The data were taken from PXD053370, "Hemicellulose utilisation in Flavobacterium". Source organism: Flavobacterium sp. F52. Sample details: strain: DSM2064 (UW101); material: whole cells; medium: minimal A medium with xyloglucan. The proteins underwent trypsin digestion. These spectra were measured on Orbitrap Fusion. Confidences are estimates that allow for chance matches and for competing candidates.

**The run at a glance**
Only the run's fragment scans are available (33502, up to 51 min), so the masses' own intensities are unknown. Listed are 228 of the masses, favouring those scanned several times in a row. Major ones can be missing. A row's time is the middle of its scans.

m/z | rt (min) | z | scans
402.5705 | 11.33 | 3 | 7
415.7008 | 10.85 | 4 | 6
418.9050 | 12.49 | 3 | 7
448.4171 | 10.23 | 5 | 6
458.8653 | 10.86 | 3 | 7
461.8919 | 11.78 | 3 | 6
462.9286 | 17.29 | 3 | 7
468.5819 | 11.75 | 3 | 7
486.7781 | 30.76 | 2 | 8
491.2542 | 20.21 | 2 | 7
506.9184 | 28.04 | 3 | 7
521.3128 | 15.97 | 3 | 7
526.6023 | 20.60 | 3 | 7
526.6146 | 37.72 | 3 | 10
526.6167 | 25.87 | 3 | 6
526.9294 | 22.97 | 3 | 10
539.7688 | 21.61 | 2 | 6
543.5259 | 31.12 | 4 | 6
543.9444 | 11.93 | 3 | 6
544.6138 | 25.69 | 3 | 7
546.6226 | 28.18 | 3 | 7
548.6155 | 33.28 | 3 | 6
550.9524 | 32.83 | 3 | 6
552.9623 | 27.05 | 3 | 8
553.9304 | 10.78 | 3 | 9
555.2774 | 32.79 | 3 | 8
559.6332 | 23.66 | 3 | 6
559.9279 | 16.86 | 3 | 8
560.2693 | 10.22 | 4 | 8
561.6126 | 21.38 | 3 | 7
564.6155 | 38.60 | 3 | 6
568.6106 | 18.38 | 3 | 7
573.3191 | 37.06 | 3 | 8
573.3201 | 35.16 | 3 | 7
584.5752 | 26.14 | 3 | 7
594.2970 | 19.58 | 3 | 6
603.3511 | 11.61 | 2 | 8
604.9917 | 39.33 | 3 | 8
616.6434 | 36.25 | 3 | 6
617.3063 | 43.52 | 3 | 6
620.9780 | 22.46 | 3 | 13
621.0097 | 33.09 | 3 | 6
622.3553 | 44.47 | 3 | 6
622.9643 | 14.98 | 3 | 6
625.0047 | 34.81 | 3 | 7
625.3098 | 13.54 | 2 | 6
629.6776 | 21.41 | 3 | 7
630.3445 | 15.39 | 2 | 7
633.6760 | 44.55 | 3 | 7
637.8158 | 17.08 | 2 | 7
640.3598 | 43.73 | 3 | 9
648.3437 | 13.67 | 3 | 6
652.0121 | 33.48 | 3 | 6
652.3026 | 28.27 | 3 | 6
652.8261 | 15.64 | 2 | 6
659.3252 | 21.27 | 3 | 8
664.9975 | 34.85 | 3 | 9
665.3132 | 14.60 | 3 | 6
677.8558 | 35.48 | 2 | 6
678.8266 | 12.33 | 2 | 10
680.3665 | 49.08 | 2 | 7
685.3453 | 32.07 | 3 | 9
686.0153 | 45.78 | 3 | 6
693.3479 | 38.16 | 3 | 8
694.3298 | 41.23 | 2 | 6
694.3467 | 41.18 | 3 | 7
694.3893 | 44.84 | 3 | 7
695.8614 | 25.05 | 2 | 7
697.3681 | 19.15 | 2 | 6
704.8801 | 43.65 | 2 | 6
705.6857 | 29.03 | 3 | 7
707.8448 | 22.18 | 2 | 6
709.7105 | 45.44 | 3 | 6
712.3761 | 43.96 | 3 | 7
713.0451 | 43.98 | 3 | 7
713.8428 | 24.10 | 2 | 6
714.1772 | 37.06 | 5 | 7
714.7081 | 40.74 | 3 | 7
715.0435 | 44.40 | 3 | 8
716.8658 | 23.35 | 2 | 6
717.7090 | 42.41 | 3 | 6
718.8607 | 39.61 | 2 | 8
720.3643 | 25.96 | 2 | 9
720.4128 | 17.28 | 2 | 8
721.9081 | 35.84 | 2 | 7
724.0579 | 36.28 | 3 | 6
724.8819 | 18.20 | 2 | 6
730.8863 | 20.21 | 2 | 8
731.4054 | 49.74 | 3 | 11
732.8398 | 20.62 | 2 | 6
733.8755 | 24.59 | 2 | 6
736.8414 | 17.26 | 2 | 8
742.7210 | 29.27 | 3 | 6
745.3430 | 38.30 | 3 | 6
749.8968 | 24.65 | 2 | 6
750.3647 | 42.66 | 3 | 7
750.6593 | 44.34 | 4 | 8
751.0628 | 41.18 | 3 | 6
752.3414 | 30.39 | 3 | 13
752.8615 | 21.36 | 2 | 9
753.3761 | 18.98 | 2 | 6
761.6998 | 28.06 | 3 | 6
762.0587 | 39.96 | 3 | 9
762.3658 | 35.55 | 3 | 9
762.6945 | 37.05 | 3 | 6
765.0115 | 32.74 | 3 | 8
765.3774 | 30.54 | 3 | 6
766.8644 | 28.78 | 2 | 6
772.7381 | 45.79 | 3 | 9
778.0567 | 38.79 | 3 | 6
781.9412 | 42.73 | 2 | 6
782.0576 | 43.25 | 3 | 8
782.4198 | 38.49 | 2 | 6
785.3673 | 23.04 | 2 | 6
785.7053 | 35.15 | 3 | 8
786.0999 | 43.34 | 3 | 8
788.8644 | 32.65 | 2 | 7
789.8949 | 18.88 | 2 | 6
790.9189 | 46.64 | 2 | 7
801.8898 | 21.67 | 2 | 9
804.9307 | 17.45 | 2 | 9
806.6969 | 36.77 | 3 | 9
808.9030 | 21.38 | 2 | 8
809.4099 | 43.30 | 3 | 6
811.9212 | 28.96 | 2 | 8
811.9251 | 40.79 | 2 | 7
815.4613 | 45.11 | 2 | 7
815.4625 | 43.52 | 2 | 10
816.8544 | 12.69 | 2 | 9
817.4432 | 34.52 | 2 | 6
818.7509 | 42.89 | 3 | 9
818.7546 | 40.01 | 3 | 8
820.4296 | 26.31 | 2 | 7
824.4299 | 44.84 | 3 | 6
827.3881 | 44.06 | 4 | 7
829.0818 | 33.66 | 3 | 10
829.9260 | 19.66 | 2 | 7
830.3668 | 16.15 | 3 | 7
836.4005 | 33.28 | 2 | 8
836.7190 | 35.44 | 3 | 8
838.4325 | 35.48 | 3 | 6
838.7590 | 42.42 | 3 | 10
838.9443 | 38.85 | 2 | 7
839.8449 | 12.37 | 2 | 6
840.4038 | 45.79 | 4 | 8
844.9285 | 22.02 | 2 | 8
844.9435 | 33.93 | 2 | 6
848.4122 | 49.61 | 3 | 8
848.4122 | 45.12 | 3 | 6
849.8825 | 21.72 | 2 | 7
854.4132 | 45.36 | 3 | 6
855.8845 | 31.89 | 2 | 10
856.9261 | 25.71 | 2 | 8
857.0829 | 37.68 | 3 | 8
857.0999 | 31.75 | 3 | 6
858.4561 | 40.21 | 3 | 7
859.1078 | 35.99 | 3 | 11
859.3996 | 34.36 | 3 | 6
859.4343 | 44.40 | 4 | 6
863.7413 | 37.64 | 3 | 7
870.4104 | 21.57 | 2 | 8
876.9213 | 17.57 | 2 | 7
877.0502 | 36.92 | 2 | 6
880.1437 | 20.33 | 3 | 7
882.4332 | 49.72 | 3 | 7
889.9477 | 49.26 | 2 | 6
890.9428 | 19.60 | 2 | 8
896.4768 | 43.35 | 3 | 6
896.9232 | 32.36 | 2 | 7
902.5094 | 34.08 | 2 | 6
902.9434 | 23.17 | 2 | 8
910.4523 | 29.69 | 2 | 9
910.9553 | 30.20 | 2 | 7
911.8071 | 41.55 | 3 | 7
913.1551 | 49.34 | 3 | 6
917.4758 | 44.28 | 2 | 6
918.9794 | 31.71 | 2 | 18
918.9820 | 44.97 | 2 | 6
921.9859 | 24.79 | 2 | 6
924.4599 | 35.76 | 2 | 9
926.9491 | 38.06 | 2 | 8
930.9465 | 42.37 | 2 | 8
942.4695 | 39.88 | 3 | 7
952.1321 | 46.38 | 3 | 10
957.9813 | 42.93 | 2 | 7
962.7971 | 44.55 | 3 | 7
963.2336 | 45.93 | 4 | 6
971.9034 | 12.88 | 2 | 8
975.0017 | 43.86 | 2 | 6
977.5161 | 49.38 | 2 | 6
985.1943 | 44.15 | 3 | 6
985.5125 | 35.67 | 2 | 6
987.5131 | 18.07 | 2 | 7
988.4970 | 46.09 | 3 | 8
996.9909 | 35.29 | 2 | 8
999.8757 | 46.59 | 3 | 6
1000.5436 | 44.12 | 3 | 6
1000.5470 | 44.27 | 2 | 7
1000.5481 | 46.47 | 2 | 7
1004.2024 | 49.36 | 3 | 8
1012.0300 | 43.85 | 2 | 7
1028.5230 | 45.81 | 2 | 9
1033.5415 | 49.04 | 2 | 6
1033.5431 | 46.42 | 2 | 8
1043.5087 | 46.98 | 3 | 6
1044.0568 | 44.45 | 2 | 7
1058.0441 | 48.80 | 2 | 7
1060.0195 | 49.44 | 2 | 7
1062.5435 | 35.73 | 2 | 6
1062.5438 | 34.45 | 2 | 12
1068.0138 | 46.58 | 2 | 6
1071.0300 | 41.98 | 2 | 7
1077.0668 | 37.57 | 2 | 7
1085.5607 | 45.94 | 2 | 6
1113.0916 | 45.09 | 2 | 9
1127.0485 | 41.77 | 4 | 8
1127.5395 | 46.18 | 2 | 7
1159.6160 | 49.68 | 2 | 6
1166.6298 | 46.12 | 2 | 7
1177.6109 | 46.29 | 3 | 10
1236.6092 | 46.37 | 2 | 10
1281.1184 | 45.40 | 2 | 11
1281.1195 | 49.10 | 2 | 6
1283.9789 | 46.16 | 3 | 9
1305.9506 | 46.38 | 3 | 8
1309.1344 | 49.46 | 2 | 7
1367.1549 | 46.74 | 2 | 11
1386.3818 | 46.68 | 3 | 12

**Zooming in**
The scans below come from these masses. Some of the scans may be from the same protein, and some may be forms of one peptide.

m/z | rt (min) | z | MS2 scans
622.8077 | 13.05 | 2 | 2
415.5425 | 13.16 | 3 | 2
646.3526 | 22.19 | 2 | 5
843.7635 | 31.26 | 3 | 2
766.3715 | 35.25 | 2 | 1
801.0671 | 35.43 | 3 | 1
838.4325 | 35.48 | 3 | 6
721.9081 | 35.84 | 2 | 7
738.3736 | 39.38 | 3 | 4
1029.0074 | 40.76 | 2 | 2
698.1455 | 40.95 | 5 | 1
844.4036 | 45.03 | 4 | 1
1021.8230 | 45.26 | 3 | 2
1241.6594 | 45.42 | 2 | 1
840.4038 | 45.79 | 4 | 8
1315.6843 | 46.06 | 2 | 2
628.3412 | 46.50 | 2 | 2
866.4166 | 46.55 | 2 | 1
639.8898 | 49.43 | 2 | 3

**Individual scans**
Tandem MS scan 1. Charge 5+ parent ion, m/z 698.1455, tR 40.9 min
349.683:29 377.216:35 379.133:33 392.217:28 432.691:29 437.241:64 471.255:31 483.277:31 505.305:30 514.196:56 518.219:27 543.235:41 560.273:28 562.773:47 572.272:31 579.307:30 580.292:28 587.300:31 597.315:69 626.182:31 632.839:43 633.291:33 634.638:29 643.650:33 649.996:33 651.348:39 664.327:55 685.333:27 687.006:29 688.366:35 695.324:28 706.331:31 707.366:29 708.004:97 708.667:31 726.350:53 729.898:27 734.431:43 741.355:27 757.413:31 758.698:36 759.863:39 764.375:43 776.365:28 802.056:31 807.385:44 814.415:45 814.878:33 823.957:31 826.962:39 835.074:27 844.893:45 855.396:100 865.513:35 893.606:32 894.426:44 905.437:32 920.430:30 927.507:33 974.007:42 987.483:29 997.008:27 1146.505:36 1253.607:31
Matched peaks: 855.396: b7 | 726.350: b6 | 844.893: y16^2 | 814.415: y8-NH3 | 807.385: y23^3 | 894.426: y17^2 | 764.375: y22^3 | 1253.607: b11 | 776.365: y15^2
Proposed peptide: VIHDNFEIVEGLMTTVHATTSTQMTADGPSRK
Match confidence: 90%
Also possible: none
Protein: Glyceraldehyde-3-phosphate dehydrogenase (gapA, A0A1G5HCQ8, Flavobacterium anhuiense)

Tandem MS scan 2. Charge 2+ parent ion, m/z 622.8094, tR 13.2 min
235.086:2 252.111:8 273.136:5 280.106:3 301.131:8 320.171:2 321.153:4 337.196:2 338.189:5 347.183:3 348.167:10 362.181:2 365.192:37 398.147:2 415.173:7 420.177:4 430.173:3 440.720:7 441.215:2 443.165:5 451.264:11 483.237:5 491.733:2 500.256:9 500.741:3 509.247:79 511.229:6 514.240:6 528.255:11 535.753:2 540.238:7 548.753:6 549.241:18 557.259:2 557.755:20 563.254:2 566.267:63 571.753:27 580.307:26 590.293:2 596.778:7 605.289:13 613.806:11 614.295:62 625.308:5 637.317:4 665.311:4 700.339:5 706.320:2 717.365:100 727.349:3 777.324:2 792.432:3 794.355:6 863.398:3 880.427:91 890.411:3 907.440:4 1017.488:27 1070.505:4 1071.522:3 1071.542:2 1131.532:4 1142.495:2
Matched peaks: 717.365: y5 | 880.427: y6 | 509.247: y7^2 | 566.267: y8^2 | 614.295: precursor-NH3^2 | 365.192: b3 | 1017.488: y7 | 580.307: y4 | 557.755: y8-NH3^2 | 451.264: y3 | 528.255: b4 | 613.806: precursor-H2O^2 | 348.167: b3-NH3 | 301.131: int(HY) | 252.111: int(NH) | 415.173: int(NHY) | 440.720: y6^2 | 511.229: b4-NH3 | 794.355: b6 | 700.339: y5-NH3 | 1070.505: b8 | 1131.532: y8 | 907.440: b7 | 321.153: y2-NH3 | 637.317: a5 | 665.311: b5 | 890.411: b7-NH3 | 347.183: b3-H2O | 863.398: y6-NH3 | 430.173: int(YHE) | 535.753: b8^2 | 337.196: a3 | 320.171: y2-H2O | 777.324: b6-NH3 | 557.259: y8-H2O^2
Proposed peptide: INHYHELYR
Match confidence: 99%
Also possible: none

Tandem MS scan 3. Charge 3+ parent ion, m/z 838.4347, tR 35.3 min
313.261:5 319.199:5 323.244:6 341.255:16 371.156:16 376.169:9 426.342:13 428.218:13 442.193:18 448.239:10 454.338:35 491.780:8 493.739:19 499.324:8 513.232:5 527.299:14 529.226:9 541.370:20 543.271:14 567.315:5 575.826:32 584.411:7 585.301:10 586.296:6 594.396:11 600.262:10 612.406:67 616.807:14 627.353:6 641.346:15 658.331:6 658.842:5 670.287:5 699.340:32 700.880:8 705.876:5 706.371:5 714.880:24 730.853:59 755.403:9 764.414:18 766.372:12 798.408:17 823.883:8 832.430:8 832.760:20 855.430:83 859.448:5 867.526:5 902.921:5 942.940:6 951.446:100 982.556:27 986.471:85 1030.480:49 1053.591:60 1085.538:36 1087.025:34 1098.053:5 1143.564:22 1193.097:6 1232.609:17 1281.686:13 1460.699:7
Matched peaks: 951.446: y18^2 | 986.471: y9 | 855.430: y8 | 612.406: b6 | 1053.591: b11 | 730.853: y13^2 | 1030.480: y20^2 | 1085.538: y10 | 454.338: b4 | 1087.025: y21^2 | 575.826: b12^2 | 699.340: y6 | 982.556: b10 | 714.880: b14^2 | 1143.564: y22^2 | 832.760: precursor-NH3^3 | 541.370: b5 | 493.739: y9^2 | 764.414: b15^2 | 442.193: int(PSADA) | 1232.609: y11 | 798.408: y7 | 341.255: b3 | 371.156: int(PSAD) | 641.346: b13^2 | 527.299: b11^2 | 616.807: y11^2 | 543.271: y10^2 | 426.342: a4 | 1281.686: b13 | 428.218: y8^2 | 766.372: y14^2 | 594.396: b6-H2O | 448.239: y4 | 585.301: y5 | 376.169: int(PMF) | 755.403: b15-H2O^2 | 491.780: b10^2 | 823.883: y15^2 | 832.430: precursor-H2O^3 | 584.411: a6 | 1460.699: y13 | 1193.097: y23^2 | 942.940: y18-NH3^2 | 323.244: b3-H2O | 319.199: y3 | 706.371: b14-NH3^2 | 567.315: b12-NH3^2 | 1098.053: b21^2 | 705.876: b14-H2O^2 | 902.921: y17^2 | 313.261: a3 | 867.526: b9
Proposed peptide: KVIISAPSADAPMFVMGVNHETAK
Match confidence: 99%
Also possible: none
Protein: Glyceraldehyde-3-phosphate dehydrogenase (gapA, A0A1G5HCQ8, Flavobacterium anhuiense)

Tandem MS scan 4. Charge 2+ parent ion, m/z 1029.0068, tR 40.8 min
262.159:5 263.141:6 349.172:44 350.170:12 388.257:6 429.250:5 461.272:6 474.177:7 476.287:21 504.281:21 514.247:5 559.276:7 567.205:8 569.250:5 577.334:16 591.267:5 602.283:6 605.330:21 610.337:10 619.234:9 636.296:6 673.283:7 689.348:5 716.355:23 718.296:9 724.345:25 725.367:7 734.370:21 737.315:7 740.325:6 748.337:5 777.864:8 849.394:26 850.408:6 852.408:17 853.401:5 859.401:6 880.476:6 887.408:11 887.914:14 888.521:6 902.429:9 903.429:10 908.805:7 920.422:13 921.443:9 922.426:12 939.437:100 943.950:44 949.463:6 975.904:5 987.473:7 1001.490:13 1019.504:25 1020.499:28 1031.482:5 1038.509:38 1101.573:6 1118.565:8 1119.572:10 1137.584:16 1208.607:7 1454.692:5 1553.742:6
Matched peaks: 939.437: y8 | 349.172: y3 | 943.950: y17^2 | 1038.509: y9 | 1020.499: precursor-NH3^2 | 849.394: b8 | 724.345: y6 | 1019.504: b10 | 716.355: b7-H2O | 476.287: a5 | 734.370: b7 | 605.330: b6 | 504.281: b5 | 852.408: y7 | 1137.584: y10 | 577.334: a6 | 887.914: y16^2 isotope | 1001.490: b10-H2O | 920.422: b9 | 922.426: y8-NH3 | 887.408: y16^2 | 1119.572: y10-H2O | 903.429: b9-H2O isotope | 902.429: b9-H2O | 921.443: y8-H2O | 1118.565: b11 | 1208.607: y11 | 1553.742: y14
Proposed peptide: GILGYTEDAVVSQDFISDK
Match confidence: 99%
Also possible: none
Protein: Glyceraldehyde-3-phosphate dehydrogenase (gapA, A0A1G5HCQ8, Flavobacterium anhuiense)

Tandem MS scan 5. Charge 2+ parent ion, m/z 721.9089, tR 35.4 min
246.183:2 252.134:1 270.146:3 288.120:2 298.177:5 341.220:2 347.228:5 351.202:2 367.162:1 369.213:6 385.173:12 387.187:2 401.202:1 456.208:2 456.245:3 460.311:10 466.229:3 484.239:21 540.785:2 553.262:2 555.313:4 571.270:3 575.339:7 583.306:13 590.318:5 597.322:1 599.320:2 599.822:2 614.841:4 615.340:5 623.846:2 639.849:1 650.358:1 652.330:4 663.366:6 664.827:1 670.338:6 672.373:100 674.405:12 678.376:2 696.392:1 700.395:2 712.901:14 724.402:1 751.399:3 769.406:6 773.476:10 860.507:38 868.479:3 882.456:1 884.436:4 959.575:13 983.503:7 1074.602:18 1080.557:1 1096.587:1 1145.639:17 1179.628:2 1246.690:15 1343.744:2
Matched peaks: 672.373: y13^2 | 860.507: y8 | 484.239: b5 | 1074.602: y10 | 1145.639: y11 | 1246.690: y12 | 712.901: precursor-H2O^2 | 959.575: y9 | 583.306: b6 | 674.405: y6 | 385.173: int(PTAD) | 460.311: y4 | 773.476: y7 | 575.339: y5 | 983.503: b10 | 769.406: b8 | 369.213: b4 | 663.366: y13-H2O^2 | 670.338: b7 | 347.228: y3 | 615.340: y12-NH3^2 | 298.177: b3 | 555.313: a6 | 614.841: y12-H2O^2 | 652.330: b7-H2O | 751.399: b8-H2O | 571.270: int(PTADVS) | 466.229: b5-H2O | 270.146: int(PTA) | 456.245: a5 | 868.479: b9 | 351.202: b4-H2O | 1179.628: b12-H2O | 341.220: a4 | 288.120: int(TAD) | 1343.744: y13 | 623.846: y12^2 | 246.183: y2 | 387.187: int(TADV) | 252.134: int(PTA-H2O) | 401.202: int(DVSV) | 1096.587: b11
Proposed peptide: VPTADVSVVDLTVK
Match confidence: 99%
Also possible: none
Protein: Glyceraldehyde-3-phosphate dehydrogenase (gapA, A0A1G5HCQ8, Flavobacterium anhuiense)

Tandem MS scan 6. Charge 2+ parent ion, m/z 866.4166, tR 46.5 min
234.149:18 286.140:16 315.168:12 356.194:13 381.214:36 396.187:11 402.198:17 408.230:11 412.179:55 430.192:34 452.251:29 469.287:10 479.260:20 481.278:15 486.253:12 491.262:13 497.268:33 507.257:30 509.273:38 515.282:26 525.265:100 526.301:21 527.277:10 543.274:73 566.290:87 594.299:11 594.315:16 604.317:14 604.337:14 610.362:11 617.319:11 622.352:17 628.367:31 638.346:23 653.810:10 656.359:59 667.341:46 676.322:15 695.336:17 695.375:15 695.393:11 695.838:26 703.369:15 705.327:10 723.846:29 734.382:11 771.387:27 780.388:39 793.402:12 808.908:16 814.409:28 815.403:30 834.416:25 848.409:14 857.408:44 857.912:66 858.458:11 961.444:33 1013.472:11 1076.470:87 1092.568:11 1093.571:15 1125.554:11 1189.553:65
Matched peaks: 525.265: b6-H2O | 566.290: y6 | 1076.470: y10 | 543.274: b6 | 857.912: precursor-NH3^2 | 1189.553: y11 | 656.359: b7 | 412.179: b5-H2O | 667.341: y7 | 857.408: precursor-H2O^2 | 780.388: y15^2 | 509.273: y5 | 381.214: y3 | 430.192: b5 | 961.444: y9 | 628.367: a7 | 723.846: y14^2 | 452.251: y4 | 814.409: y8 | 771.387: b8 | 515.282: a6 | 695.838: y13^2 isotope | 834.416: precursor-CH4SO^2 | 638.346: b7-H2O | 234.149: y2 | 695.336: y13^2 | 402.198: a5 | 808.908: y16^2 | 286.140: b3 | 491.262: y5-H2O | 315.168: int(GLGS) | 1125.554: y11-CH4SO
Proposed peptide: N(+0.98)GLGSILDM(+15.99)FTGGAFSK
Match confidence: 99%
Also possible: none
Protein: Protein translocase subunit SecY (secY, A0A1G5J7X1, Flavobacterium anhuiense)

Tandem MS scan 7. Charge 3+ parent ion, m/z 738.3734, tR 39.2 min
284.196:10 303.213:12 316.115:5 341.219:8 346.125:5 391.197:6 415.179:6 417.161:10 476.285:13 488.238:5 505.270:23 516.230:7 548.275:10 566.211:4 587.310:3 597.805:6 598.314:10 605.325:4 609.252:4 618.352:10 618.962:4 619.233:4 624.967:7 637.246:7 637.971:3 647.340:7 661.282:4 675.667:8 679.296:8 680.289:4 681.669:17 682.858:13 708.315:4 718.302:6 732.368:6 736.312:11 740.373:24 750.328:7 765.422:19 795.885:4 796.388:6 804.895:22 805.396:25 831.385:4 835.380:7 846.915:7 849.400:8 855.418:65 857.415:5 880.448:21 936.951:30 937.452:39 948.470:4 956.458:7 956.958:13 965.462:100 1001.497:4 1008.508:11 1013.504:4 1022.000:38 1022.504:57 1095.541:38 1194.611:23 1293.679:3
Against scan 4, this peptide measures about 156.10 Da heavier. The peaks in common include scan 4's b6 and b8. Moved by the same mass: that scan's y3 to 505.270 (y4 here), y6 to 880.448 (y7 here), y7 to 1008.508 (y8 here), y8 to 1095.541 (y9 here), y9 to 1194.611 (y10 here).
Matched peaks: 965.462: y17^2 | 855.418: y15^2 | 1022.504: y18^2 isotope | 937.452: y16^2 isotope | 1022.000: y18^2 | 1095.541: y9 | 936.951: y16^2 | 805.396: y14^2 isotope | 740.373: y13^2 | 1194.611: y10 | 505.270: y4 | 804.895: y14^2 | 880.448: y7 | 765.422: y6 | 681.669: y18^3 | 682.858: y12^2 | 956.958: y17-NH3^2 | 303.213: y2 | 1008.508: y8 | 417.161: int(TEDA) | 548.275: y9^2 | 284.196: b3 | 618.352: y5 | 849.400: b8 | 341.219: b4 | 956.458: y17-H2O^2 | 647.340: y11^2 | 846.915: y15-NH3^2 | 732.368: precursor-H2O^3 | 415.179: int(EDAV) | 796.388: y14-NH3^2 | 597.805: y10^2 | 346.125: int(TED) | 316.115: int(EDA) | 831.385: b8-H2O | 1001.497: b10-H2O | 605.325: b6 | 795.885: y14-H2O^2 | 1293.679: y11 | 587.310: b6-H2O
Proposed peptide: GILGYTEDAVVSQDFISDKR
Match confidence: 99%
Also possible: none
Protein: Glyceraldehyde-3-phosphate dehydrogenase (gapA, A0A1G5HCQ8, Flavobacterium anhuiense)

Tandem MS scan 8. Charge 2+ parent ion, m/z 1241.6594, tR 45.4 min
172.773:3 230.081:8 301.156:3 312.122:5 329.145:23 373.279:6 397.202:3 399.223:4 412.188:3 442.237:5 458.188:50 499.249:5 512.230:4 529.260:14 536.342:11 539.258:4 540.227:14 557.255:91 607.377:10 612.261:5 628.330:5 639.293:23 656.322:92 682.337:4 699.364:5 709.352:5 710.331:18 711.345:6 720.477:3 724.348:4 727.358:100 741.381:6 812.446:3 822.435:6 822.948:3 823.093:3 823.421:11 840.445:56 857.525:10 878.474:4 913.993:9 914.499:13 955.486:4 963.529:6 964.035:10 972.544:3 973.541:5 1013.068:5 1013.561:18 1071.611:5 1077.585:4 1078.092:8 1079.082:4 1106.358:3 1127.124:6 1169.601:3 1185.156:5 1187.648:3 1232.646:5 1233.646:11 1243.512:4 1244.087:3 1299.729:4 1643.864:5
Matched peaks: 727.358: b7 | 656.322: b6 | 557.255: b5 | 840.445: b8 | 458.188: b4 | 329.145: b3 | 639.293: b6-NH3 | 710.331: b7-NH3 | 540.227: b5-NH3 | 529.260: a5 | 914.499: y16^2 isotope | 823.421: b8-NH3 | 536.342: y4 | 857.525: y7 | 964.035: y17^2 isotope | 607.377: y5 | 913.993: y16^2 | 1078.092: y19^2 isotope | 230.081: b2 | 1127.124: y20^2 | 373.279: y3 | 822.435: b8-H2O | 963.529: y17^2 | 628.330: a6 | 1232.646: precursor-H2O^2 | 1071.611: y9 | 709.352: b7-H2O | 312.122: b3-NH3 | 699.364: a7 | 1013.068: y18^2 | 955.486: b9 | 878.474: y15^2 | 399.223: int(EVVA) | 1077.585: y19^2 | 1299.729: y11 | 812.446: a8 | 1169.601: y10-NH3 | 972.544: y8 | 301.156: a3
Proposed peptide: DNVEVVAIN(+0.98)DLLDVDHLAYLLK
Match confidence: 95%
Also possible: none
Protein: Glyceraldehyde-3-phosphate dehydrogenase (gapA, A0A1G5HCQ8, Flavobacterium anhuiense)

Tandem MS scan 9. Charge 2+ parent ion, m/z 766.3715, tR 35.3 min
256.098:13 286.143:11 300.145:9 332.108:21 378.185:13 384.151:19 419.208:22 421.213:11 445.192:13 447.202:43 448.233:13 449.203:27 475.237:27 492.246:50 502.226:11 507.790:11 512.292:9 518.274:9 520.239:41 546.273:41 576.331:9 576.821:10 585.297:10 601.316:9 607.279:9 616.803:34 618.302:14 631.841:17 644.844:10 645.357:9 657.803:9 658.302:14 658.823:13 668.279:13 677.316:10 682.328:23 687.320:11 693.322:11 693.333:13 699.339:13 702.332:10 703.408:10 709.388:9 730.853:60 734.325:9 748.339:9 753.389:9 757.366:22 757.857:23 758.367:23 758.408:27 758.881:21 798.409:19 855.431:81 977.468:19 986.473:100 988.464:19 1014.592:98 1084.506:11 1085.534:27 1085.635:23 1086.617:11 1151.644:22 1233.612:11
Against scan 3, this peptide measures about 981.55 Da lighter. Recurring here: scan 3's y5, y6, y7, y8, y9, y10, y11^2 and y13^2. Moved by the same mass, divided by the ion's charge: that scan's b21^2 to 607.279 (b11^2 here).
Matched peaks: 986.473: y9 | 855.431: y8 | 730.853: y13^2 | 447.202: b4 | 546.273: b5 | 616.803: y11^2 | 1085.534: y10 | 475.237: int(PMFV) | 682.328: y12^2 | 757.857: precursor-NH3^2 | 419.208: y8-H2O^2 | 757.366: precursor-H2O^2 | 798.409: y7 | 699.339: y6 | 378.185: int(MFV) | 448.233: y4 | 693.322: b13^2 | 1084.506: b10 | 677.316: b6 | 585.297: y5 | 607.279: b11^2 | 518.274: a5 | 734.325: b7 | 657.803: b12^2
Proposed peptide: APMFVMGVNHETAK
Match confidence: 99%
Also possible: none
Protein: Glyceraldehyde-3-phosphate dehydrogenase (gapA, A0A1G5HCQ8, Flavobacterium anhuiense)

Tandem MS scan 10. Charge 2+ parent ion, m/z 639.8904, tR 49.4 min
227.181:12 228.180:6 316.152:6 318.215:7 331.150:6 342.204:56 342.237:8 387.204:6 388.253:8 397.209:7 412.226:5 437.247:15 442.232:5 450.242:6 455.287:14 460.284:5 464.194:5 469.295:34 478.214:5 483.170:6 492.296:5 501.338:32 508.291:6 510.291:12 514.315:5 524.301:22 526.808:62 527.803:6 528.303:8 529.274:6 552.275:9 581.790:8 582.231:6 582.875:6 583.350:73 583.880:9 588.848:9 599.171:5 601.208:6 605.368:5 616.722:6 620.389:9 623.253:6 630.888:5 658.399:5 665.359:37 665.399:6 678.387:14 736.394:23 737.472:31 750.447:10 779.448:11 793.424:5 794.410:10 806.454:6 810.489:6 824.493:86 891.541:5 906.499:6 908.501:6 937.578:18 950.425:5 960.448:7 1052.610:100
Matched peaks: 1052.610: y10 | 824.493: y8 | 583.350: y11^2 | 526.808: y10^2 | 342.204: b3 | 469.295: y9^2 | 501.338: y5 | 737.472: y7 | 524.301: b5-H2O | 937.578: y9 | 437.247: int(LSVH) | 455.287: b4 | 510.291: b10^2 | 388.253: y4 | 316.152: int(DLS) | 891.541: b8 | 630.888: precursor-H2O^2 | 460.284: y9-H2O^2
Proposed peptide: LIDLSVHIAGLK
Match confidence: 99%
Also possible: none
Protein: Glyceraldehyde-3-phosphate dehydrogenase (gapA, A0A1G5HCQ8, Flavobacterium anhuiense)

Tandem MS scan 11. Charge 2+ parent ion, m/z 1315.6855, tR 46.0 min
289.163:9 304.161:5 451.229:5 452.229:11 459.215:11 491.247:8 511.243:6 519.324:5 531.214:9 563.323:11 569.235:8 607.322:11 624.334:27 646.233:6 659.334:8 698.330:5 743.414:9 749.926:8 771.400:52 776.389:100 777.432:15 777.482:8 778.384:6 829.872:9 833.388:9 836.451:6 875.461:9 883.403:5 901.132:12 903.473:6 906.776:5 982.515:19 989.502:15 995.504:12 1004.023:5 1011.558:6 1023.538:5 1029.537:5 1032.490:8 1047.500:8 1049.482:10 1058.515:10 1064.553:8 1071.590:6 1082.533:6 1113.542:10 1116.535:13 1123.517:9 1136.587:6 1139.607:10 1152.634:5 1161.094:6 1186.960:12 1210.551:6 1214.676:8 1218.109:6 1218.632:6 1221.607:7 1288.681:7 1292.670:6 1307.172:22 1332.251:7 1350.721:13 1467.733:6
Matched peaks: 776.389: y6 | 771.400: b7 | 624.334: b6 | 1307.172: precursor-NH3^2 | 989.502: y8 | 995.504: y17-NH3^2 | 1139.607: b11 | 875.461: y7 | 304.161: y2 | 451.229: y3 | 1004.023: y17^2
Proposed peptide: VPNAEIFPISALQNFNVPEVFER
Match confidence: 90%
Also possible: none

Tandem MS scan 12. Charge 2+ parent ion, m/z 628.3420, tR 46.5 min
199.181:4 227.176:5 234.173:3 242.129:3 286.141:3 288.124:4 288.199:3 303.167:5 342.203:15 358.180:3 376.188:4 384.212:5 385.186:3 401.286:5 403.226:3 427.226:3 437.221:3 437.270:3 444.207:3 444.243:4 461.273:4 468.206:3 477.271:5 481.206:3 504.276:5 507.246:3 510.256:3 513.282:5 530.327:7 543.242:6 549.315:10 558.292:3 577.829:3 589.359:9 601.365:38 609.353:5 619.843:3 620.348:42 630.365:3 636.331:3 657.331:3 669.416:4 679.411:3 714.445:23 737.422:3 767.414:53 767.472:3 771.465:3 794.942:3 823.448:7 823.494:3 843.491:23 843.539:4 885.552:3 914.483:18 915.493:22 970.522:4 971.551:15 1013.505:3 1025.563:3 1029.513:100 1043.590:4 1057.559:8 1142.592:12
Matched peaks: 1029.513: y8 | 767.414: y6 | 620.348: y5 | 914.483: y7 | 342.203: b3 | 1142.592: y9 | 549.315: y4 | 384.212: y6^2 | 227.176: b2 | 376.188: int(LDF) | 199.181: a2 | 481.206: int(DFFA) | 636.331: b5
Proposed peptide: ILDFFANLFR
Match confidence: 99%
Also possible: none

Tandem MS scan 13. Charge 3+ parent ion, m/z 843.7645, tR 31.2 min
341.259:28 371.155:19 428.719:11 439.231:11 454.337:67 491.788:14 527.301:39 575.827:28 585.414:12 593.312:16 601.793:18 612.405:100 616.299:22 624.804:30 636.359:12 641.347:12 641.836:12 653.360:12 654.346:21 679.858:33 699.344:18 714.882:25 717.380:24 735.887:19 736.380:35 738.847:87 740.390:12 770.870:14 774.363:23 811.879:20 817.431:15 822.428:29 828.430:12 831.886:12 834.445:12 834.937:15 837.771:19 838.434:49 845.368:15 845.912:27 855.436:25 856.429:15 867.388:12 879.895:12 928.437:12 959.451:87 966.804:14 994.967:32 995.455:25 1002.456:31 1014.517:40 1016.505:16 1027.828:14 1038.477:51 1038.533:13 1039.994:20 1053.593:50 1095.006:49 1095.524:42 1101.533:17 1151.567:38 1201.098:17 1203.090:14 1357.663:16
Compared with scan 3, the neutral mass is about 15.99 Da heavier. The peaks in common include scan 3's b10^2, b11, b11^2, b12^2, b13^2, b14^2, y6 and y8. Shifted by that mass, divided by the ion's charge: that scan's y9 to 1002.456, y10 to 1101.533, y11^2 to 624.804, y13^2 to 738.847, y14^2 to 774.363.
Matched peaks: 612.405: b6 | 959.451: y18^2 | 738.847: y13^2 | 454.337: b4 | 1038.477: y20^2 | 1053.593: b11 | 1095.006: y21^2 | 527.301: b11^2 | 1151.567: y22^2 | 994.967: y19^2 | 1002.456: y9 | 624.804: y11^2 | 822.428: precursor-CH4SO^3 | 575.827: b12^2 | 341.259: b3 | 855.436: y8 | 714.882: b14^2 | 774.363: y14^2 | 616.299: y11-NH3^2 | 371.155: int(PSAD) | 837.771: precursor-H2O^3 | 699.344: y6 | 1101.533: y10 | 1201.098: y23^2 | 491.788: b10^2 | 641.347: b13^2 | 831.886: y15^2 | 867.388: y16^2
Proposed peptide: KVIISAPSADAPMFVM(+15.99)GVNHETAK
Match confidence: 99%
Also possible: none
Protein: Glyceraldehyde-3-phosphate dehydrogenase (gapA, A0A1G5HCQ8, Flavobacterium anhuiense)

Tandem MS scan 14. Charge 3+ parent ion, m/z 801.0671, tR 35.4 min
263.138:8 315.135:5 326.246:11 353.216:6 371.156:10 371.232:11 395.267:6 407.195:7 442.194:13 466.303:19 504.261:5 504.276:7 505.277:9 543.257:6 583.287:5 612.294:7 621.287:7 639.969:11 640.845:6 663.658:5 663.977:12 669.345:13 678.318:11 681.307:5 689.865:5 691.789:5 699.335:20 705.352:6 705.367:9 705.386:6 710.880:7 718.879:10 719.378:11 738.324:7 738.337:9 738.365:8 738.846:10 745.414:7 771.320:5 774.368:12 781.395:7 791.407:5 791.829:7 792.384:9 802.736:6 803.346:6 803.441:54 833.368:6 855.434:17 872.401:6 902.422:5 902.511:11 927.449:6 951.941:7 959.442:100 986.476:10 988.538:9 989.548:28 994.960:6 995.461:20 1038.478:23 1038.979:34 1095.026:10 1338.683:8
Relative to scan 13, this peptide measures about 128.09 Da lighter. Shared peaks include scan 13's y6, y8, y13^2, y14^2, y18^2, y19^2, y20^2 and y21^2. Shifted by that mass: that scan's b4 to 326.246 (b3 here).
Matched peaks: 959.442: y18^2 | 1038.979: y20^2 isotope | 1038.478: y20^2 | 699.335: y6 | 466.303: b5-H2O | 855.434: y8 | 442.194: int(PSADA) | 774.368: y14^2 | 326.246: b3 | 1095.026: y21^2 | 371.156: int(PSAD) | 738.846: y13^2 | 986.476: y9 | 781.395: y7-NH3 | 994.960: y19^2 | 927.449: y18-CH4SO^2 | 395.267: b4-H2O | 902.422: y17-NH3^2
Proposed peptide: VIISAPSADAPM(+15.99)FVMGVNHETAK
Match confidence: 85%
Also possible: VIISAPSADAPMFVM(+15.99)GVNHETAK (5%)
The fragments leave the site open.
Protein: Glyceraldehyde-3-phosphate dehydrogenase (gapA, A0A1G5HCQ8, Flavobacterium anhuiense)

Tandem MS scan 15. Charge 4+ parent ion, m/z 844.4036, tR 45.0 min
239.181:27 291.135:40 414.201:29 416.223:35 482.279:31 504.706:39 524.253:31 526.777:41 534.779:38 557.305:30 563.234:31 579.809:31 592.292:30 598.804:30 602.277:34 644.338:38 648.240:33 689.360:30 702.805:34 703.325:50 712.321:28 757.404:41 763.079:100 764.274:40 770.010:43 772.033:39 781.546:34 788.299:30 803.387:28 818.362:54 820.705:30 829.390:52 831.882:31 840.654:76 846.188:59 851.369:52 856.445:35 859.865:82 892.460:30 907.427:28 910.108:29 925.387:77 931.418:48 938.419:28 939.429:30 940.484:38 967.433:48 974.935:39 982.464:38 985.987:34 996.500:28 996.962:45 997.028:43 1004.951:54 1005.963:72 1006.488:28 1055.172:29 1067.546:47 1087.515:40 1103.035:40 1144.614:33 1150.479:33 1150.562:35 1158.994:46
Matched peaks: 1004.951: y19^2 | 829.390: y16-H2O^2 | 703.325: y7 | 1067.546: b9 | 770.010: y22^3 | 416.223: y4 | 602.277: y6 | 598.804: b10^2 | 939.429: y18^2 | 907.427: y18-CH4SO^2
Proposed peptide: VIHDNFEIVEGLMTTVHATTSTQM(+15.99)TADGPSR
Match confidence: 50%
Also possible: VIHDNFEIVEGLM(+15.99)TTVHATTSTQMTADGPSR (10%)
The fragments leave the site open.
Protein: Glyceraldehyde-3-phosphate dehydrogenase (gapA, A0A1G5HCQ8, Flavobacterium anhuiense), if the peptide is right

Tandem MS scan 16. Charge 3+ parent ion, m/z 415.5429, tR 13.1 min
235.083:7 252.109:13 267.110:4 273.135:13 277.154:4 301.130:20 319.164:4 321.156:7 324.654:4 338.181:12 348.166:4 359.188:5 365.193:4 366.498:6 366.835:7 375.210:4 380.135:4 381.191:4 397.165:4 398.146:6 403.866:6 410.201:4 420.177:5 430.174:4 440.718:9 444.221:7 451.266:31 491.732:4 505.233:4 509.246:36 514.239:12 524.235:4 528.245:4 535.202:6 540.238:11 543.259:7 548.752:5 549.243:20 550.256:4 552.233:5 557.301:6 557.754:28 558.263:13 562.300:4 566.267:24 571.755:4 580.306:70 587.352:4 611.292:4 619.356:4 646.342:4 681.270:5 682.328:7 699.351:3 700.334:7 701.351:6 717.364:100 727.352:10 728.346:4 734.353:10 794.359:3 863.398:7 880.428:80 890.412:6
The same neutral mass as scan 2, at another charge and at about the same time. Shared peaks include scan 2's b6, y3, y4, y5, y6, y6^2, y7^2 and y8^2.
Matched peaks: 717.364: y5 | 880.428: y6 | 580.306: y4 | 509.246: y7^2 | 451.266: y3 | 557.754: y8-NH3^2 | 566.267: y8^2 | 301.130: int(HY) | 252.109: int(NH) | 273.135: int(HY-CO) | 338.181: y2 | 440.718: y6^2 | 700.334: y5-NH3 | 321.156: y2-NH3 | 863.398: y6-NH3 | 543.259: int(YHEL) | 890.412: b7-NH3 | 359.188: y5^2 | 552.233: int(NHYH) | 348.166: b3-NH3 | 562.300: y4-H2O | 277.154: int(LY) | 430.174: int(YHE) | 267.110: int(HE) | 365.193: b3 | 699.351: y5-H2O | 794.359: b6
Proposed peptide: INHYHELYR
Match confidence: 99%
Also possible: none

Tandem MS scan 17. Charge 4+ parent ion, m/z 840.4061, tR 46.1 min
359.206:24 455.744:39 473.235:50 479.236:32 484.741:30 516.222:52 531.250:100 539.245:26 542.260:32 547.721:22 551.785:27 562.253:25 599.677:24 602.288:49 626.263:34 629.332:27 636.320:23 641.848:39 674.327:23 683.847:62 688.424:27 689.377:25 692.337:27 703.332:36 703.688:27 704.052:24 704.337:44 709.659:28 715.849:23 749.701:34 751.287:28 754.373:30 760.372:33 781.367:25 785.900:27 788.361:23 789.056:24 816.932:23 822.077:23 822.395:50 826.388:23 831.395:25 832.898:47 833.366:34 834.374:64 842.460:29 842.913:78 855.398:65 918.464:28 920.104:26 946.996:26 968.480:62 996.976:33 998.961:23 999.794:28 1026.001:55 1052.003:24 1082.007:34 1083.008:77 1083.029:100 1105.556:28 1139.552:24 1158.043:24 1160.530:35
Matched peaks: 531.250: y5 | 855.398: b7 | 834.374: y8 | 683.847: b12^2 | 968.480: b8 | 602.288: y6 | 703.332: y7 | 1082.007: y21^2 | 484.741: b8^2 | 562.253: b5-NH3 | 359.206: y3 | 1139.552: b21-H2O^2
Proposed peptide: VIHDNFEIVEGLMTTVHATTSTQMTADGPSR
Match confidence: 90%
Also possible: none
Protein: Glyceraldehyde-3-phosphate dehydrogenase (gapA, A0A1G5HCQ8, Flavobacterium anhuiense)

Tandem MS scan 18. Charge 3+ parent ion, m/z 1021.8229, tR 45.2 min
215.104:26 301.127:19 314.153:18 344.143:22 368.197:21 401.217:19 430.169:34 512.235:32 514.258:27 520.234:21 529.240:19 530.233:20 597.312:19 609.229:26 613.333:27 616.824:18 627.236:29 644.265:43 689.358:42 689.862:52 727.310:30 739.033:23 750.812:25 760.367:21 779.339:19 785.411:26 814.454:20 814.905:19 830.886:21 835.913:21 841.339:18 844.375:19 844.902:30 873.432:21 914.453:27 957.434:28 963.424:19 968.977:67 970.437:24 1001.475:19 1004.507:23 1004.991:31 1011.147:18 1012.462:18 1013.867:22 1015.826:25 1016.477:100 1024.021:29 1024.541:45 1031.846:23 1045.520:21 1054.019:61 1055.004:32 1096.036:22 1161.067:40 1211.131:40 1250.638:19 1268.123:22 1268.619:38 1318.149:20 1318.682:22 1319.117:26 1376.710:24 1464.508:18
Matched peaks: 968.977: y17^2 | 1054.019: y19^2 | 644.265: b5 | 1161.067: y21^2 | 1268.619: y23^2 isotope | 430.169: b3 | 627.236: b5-NH3 | 957.434: b8 | 613.333: y5 | 914.453: y8 | 785.411: y7 | 1015.826: precursor-H2O^3 | 1376.710: y12 | 1004.507: y18^2 | 344.143: int(EVD) | 1268.123: y23^2 | 1045.520: y19-NH3^2 | 301.127: b2 | 529.240: b4 | 841.339: b7-NH3
Proposed peptide: WNEVDVDVVAEC(+57.02)TGIFTTIETASEHLK
Match confidence: 90%
Also possible: none
Protein: Glyceraldehyde-3-phosphate dehydrogenase (gapA, A0A1G5HCQ8, Flavobacterium anhuiense)

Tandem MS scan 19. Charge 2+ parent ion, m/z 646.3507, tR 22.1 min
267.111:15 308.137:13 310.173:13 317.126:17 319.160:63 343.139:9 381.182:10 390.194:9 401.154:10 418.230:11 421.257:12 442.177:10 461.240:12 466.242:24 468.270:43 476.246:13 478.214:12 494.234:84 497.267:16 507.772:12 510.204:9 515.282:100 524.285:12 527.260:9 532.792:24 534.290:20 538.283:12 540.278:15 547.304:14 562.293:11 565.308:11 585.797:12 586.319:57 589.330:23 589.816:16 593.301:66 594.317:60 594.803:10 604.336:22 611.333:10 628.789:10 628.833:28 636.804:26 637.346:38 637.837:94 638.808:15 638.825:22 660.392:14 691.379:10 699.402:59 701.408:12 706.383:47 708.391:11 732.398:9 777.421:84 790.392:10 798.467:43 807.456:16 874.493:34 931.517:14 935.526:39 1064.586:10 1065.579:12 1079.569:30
Matched peaks: 515.282: y5 | 637.837: precursor-NH3^2 | 777.421: b7 | 494.234: b4 | 593.301: b5 | 319.160: y3 | 699.402: y7 | 586.319: y6 | 706.383: b6 | 468.270: y9^2 | 798.467: y8 | 935.526: y9 | 637.346: precursor-H2O^2 | 466.242: a4 | 532.792: y10^2 | 589.330: y11^2 | 497.267: y5-H2O | 524.285: y10-NH3^2 | 421.257: int(HVLA) | 418.230: y4 | 565.308: a5 | 1064.586: y10
Proposed peptide: NIEHVLAPVDGK
Match confidence: 99%
Also possible: none

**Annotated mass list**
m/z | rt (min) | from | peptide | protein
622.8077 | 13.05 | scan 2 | INHYHELYR | -
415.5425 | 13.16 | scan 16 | INHYHELYR | -
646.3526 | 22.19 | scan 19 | NIEHVLAPVDGK | -
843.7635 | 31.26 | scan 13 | KVIISAPSADAPMFVM(+15.99)GVNHETAK | gapA
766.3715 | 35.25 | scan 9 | APMFVMGVNHETAK | gapA
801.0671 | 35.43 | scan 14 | VIISAPSADAPM(+15.99)FVMGVNHETAK (site uncertain) | gapA
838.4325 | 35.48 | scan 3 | KVIISAPSADAPMFVMGVNHETAK | gapA
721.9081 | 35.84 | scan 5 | VPTADVSVVDLTVK | gapA
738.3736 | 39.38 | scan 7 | GILGYTEDAVVSQDFISDKR | gapA
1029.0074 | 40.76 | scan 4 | GILGYTEDAVVSQDFISDK | gapA
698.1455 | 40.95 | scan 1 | VIHDNFEIVEGLMTTVHATTSTQMTADGPSRK | gapA
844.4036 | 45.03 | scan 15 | VIHDNFEIVEGLMTTVHATTSTQM(+15.99)TADGPSR (uncertain) | gapA, if the peptide is right
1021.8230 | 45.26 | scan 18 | WNEVDVDVVAEC(+57.02)TGIFTTIETASEHLK | gapA
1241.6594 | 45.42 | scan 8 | DNVEVVAIN(+0.98)DLLDVDHLAYLLK | gapA
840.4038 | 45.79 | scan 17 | VIHDNFEIVEGLMTTVHATTSTQMTADGPSR | gapA
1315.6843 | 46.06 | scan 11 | VPNAEIFPISALQNFNVPEVFER | -
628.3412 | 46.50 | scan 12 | ILDFFANLFR | -
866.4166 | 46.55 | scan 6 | N(+0.98)GLGSILDM(+15.99)FTGGAFSK | secY
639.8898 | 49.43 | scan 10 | LIDLSVHIAGLK | gapA

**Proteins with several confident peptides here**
- Scans 1, 3, 4, 5, 7, 8, 9, 10, 13, 14, 17 and 18: 11 peptides of Glyceraldehyde-3-phosphate dehydrogenase (gapA, A0A1G5HCQ8, Flavobacterium anhuiense). These scans cover residues 26-47, 86-112, 117-140, 162-193, 234-247, 271-290 and 323-334 of its 334 residues. Scan 15 may belong here too.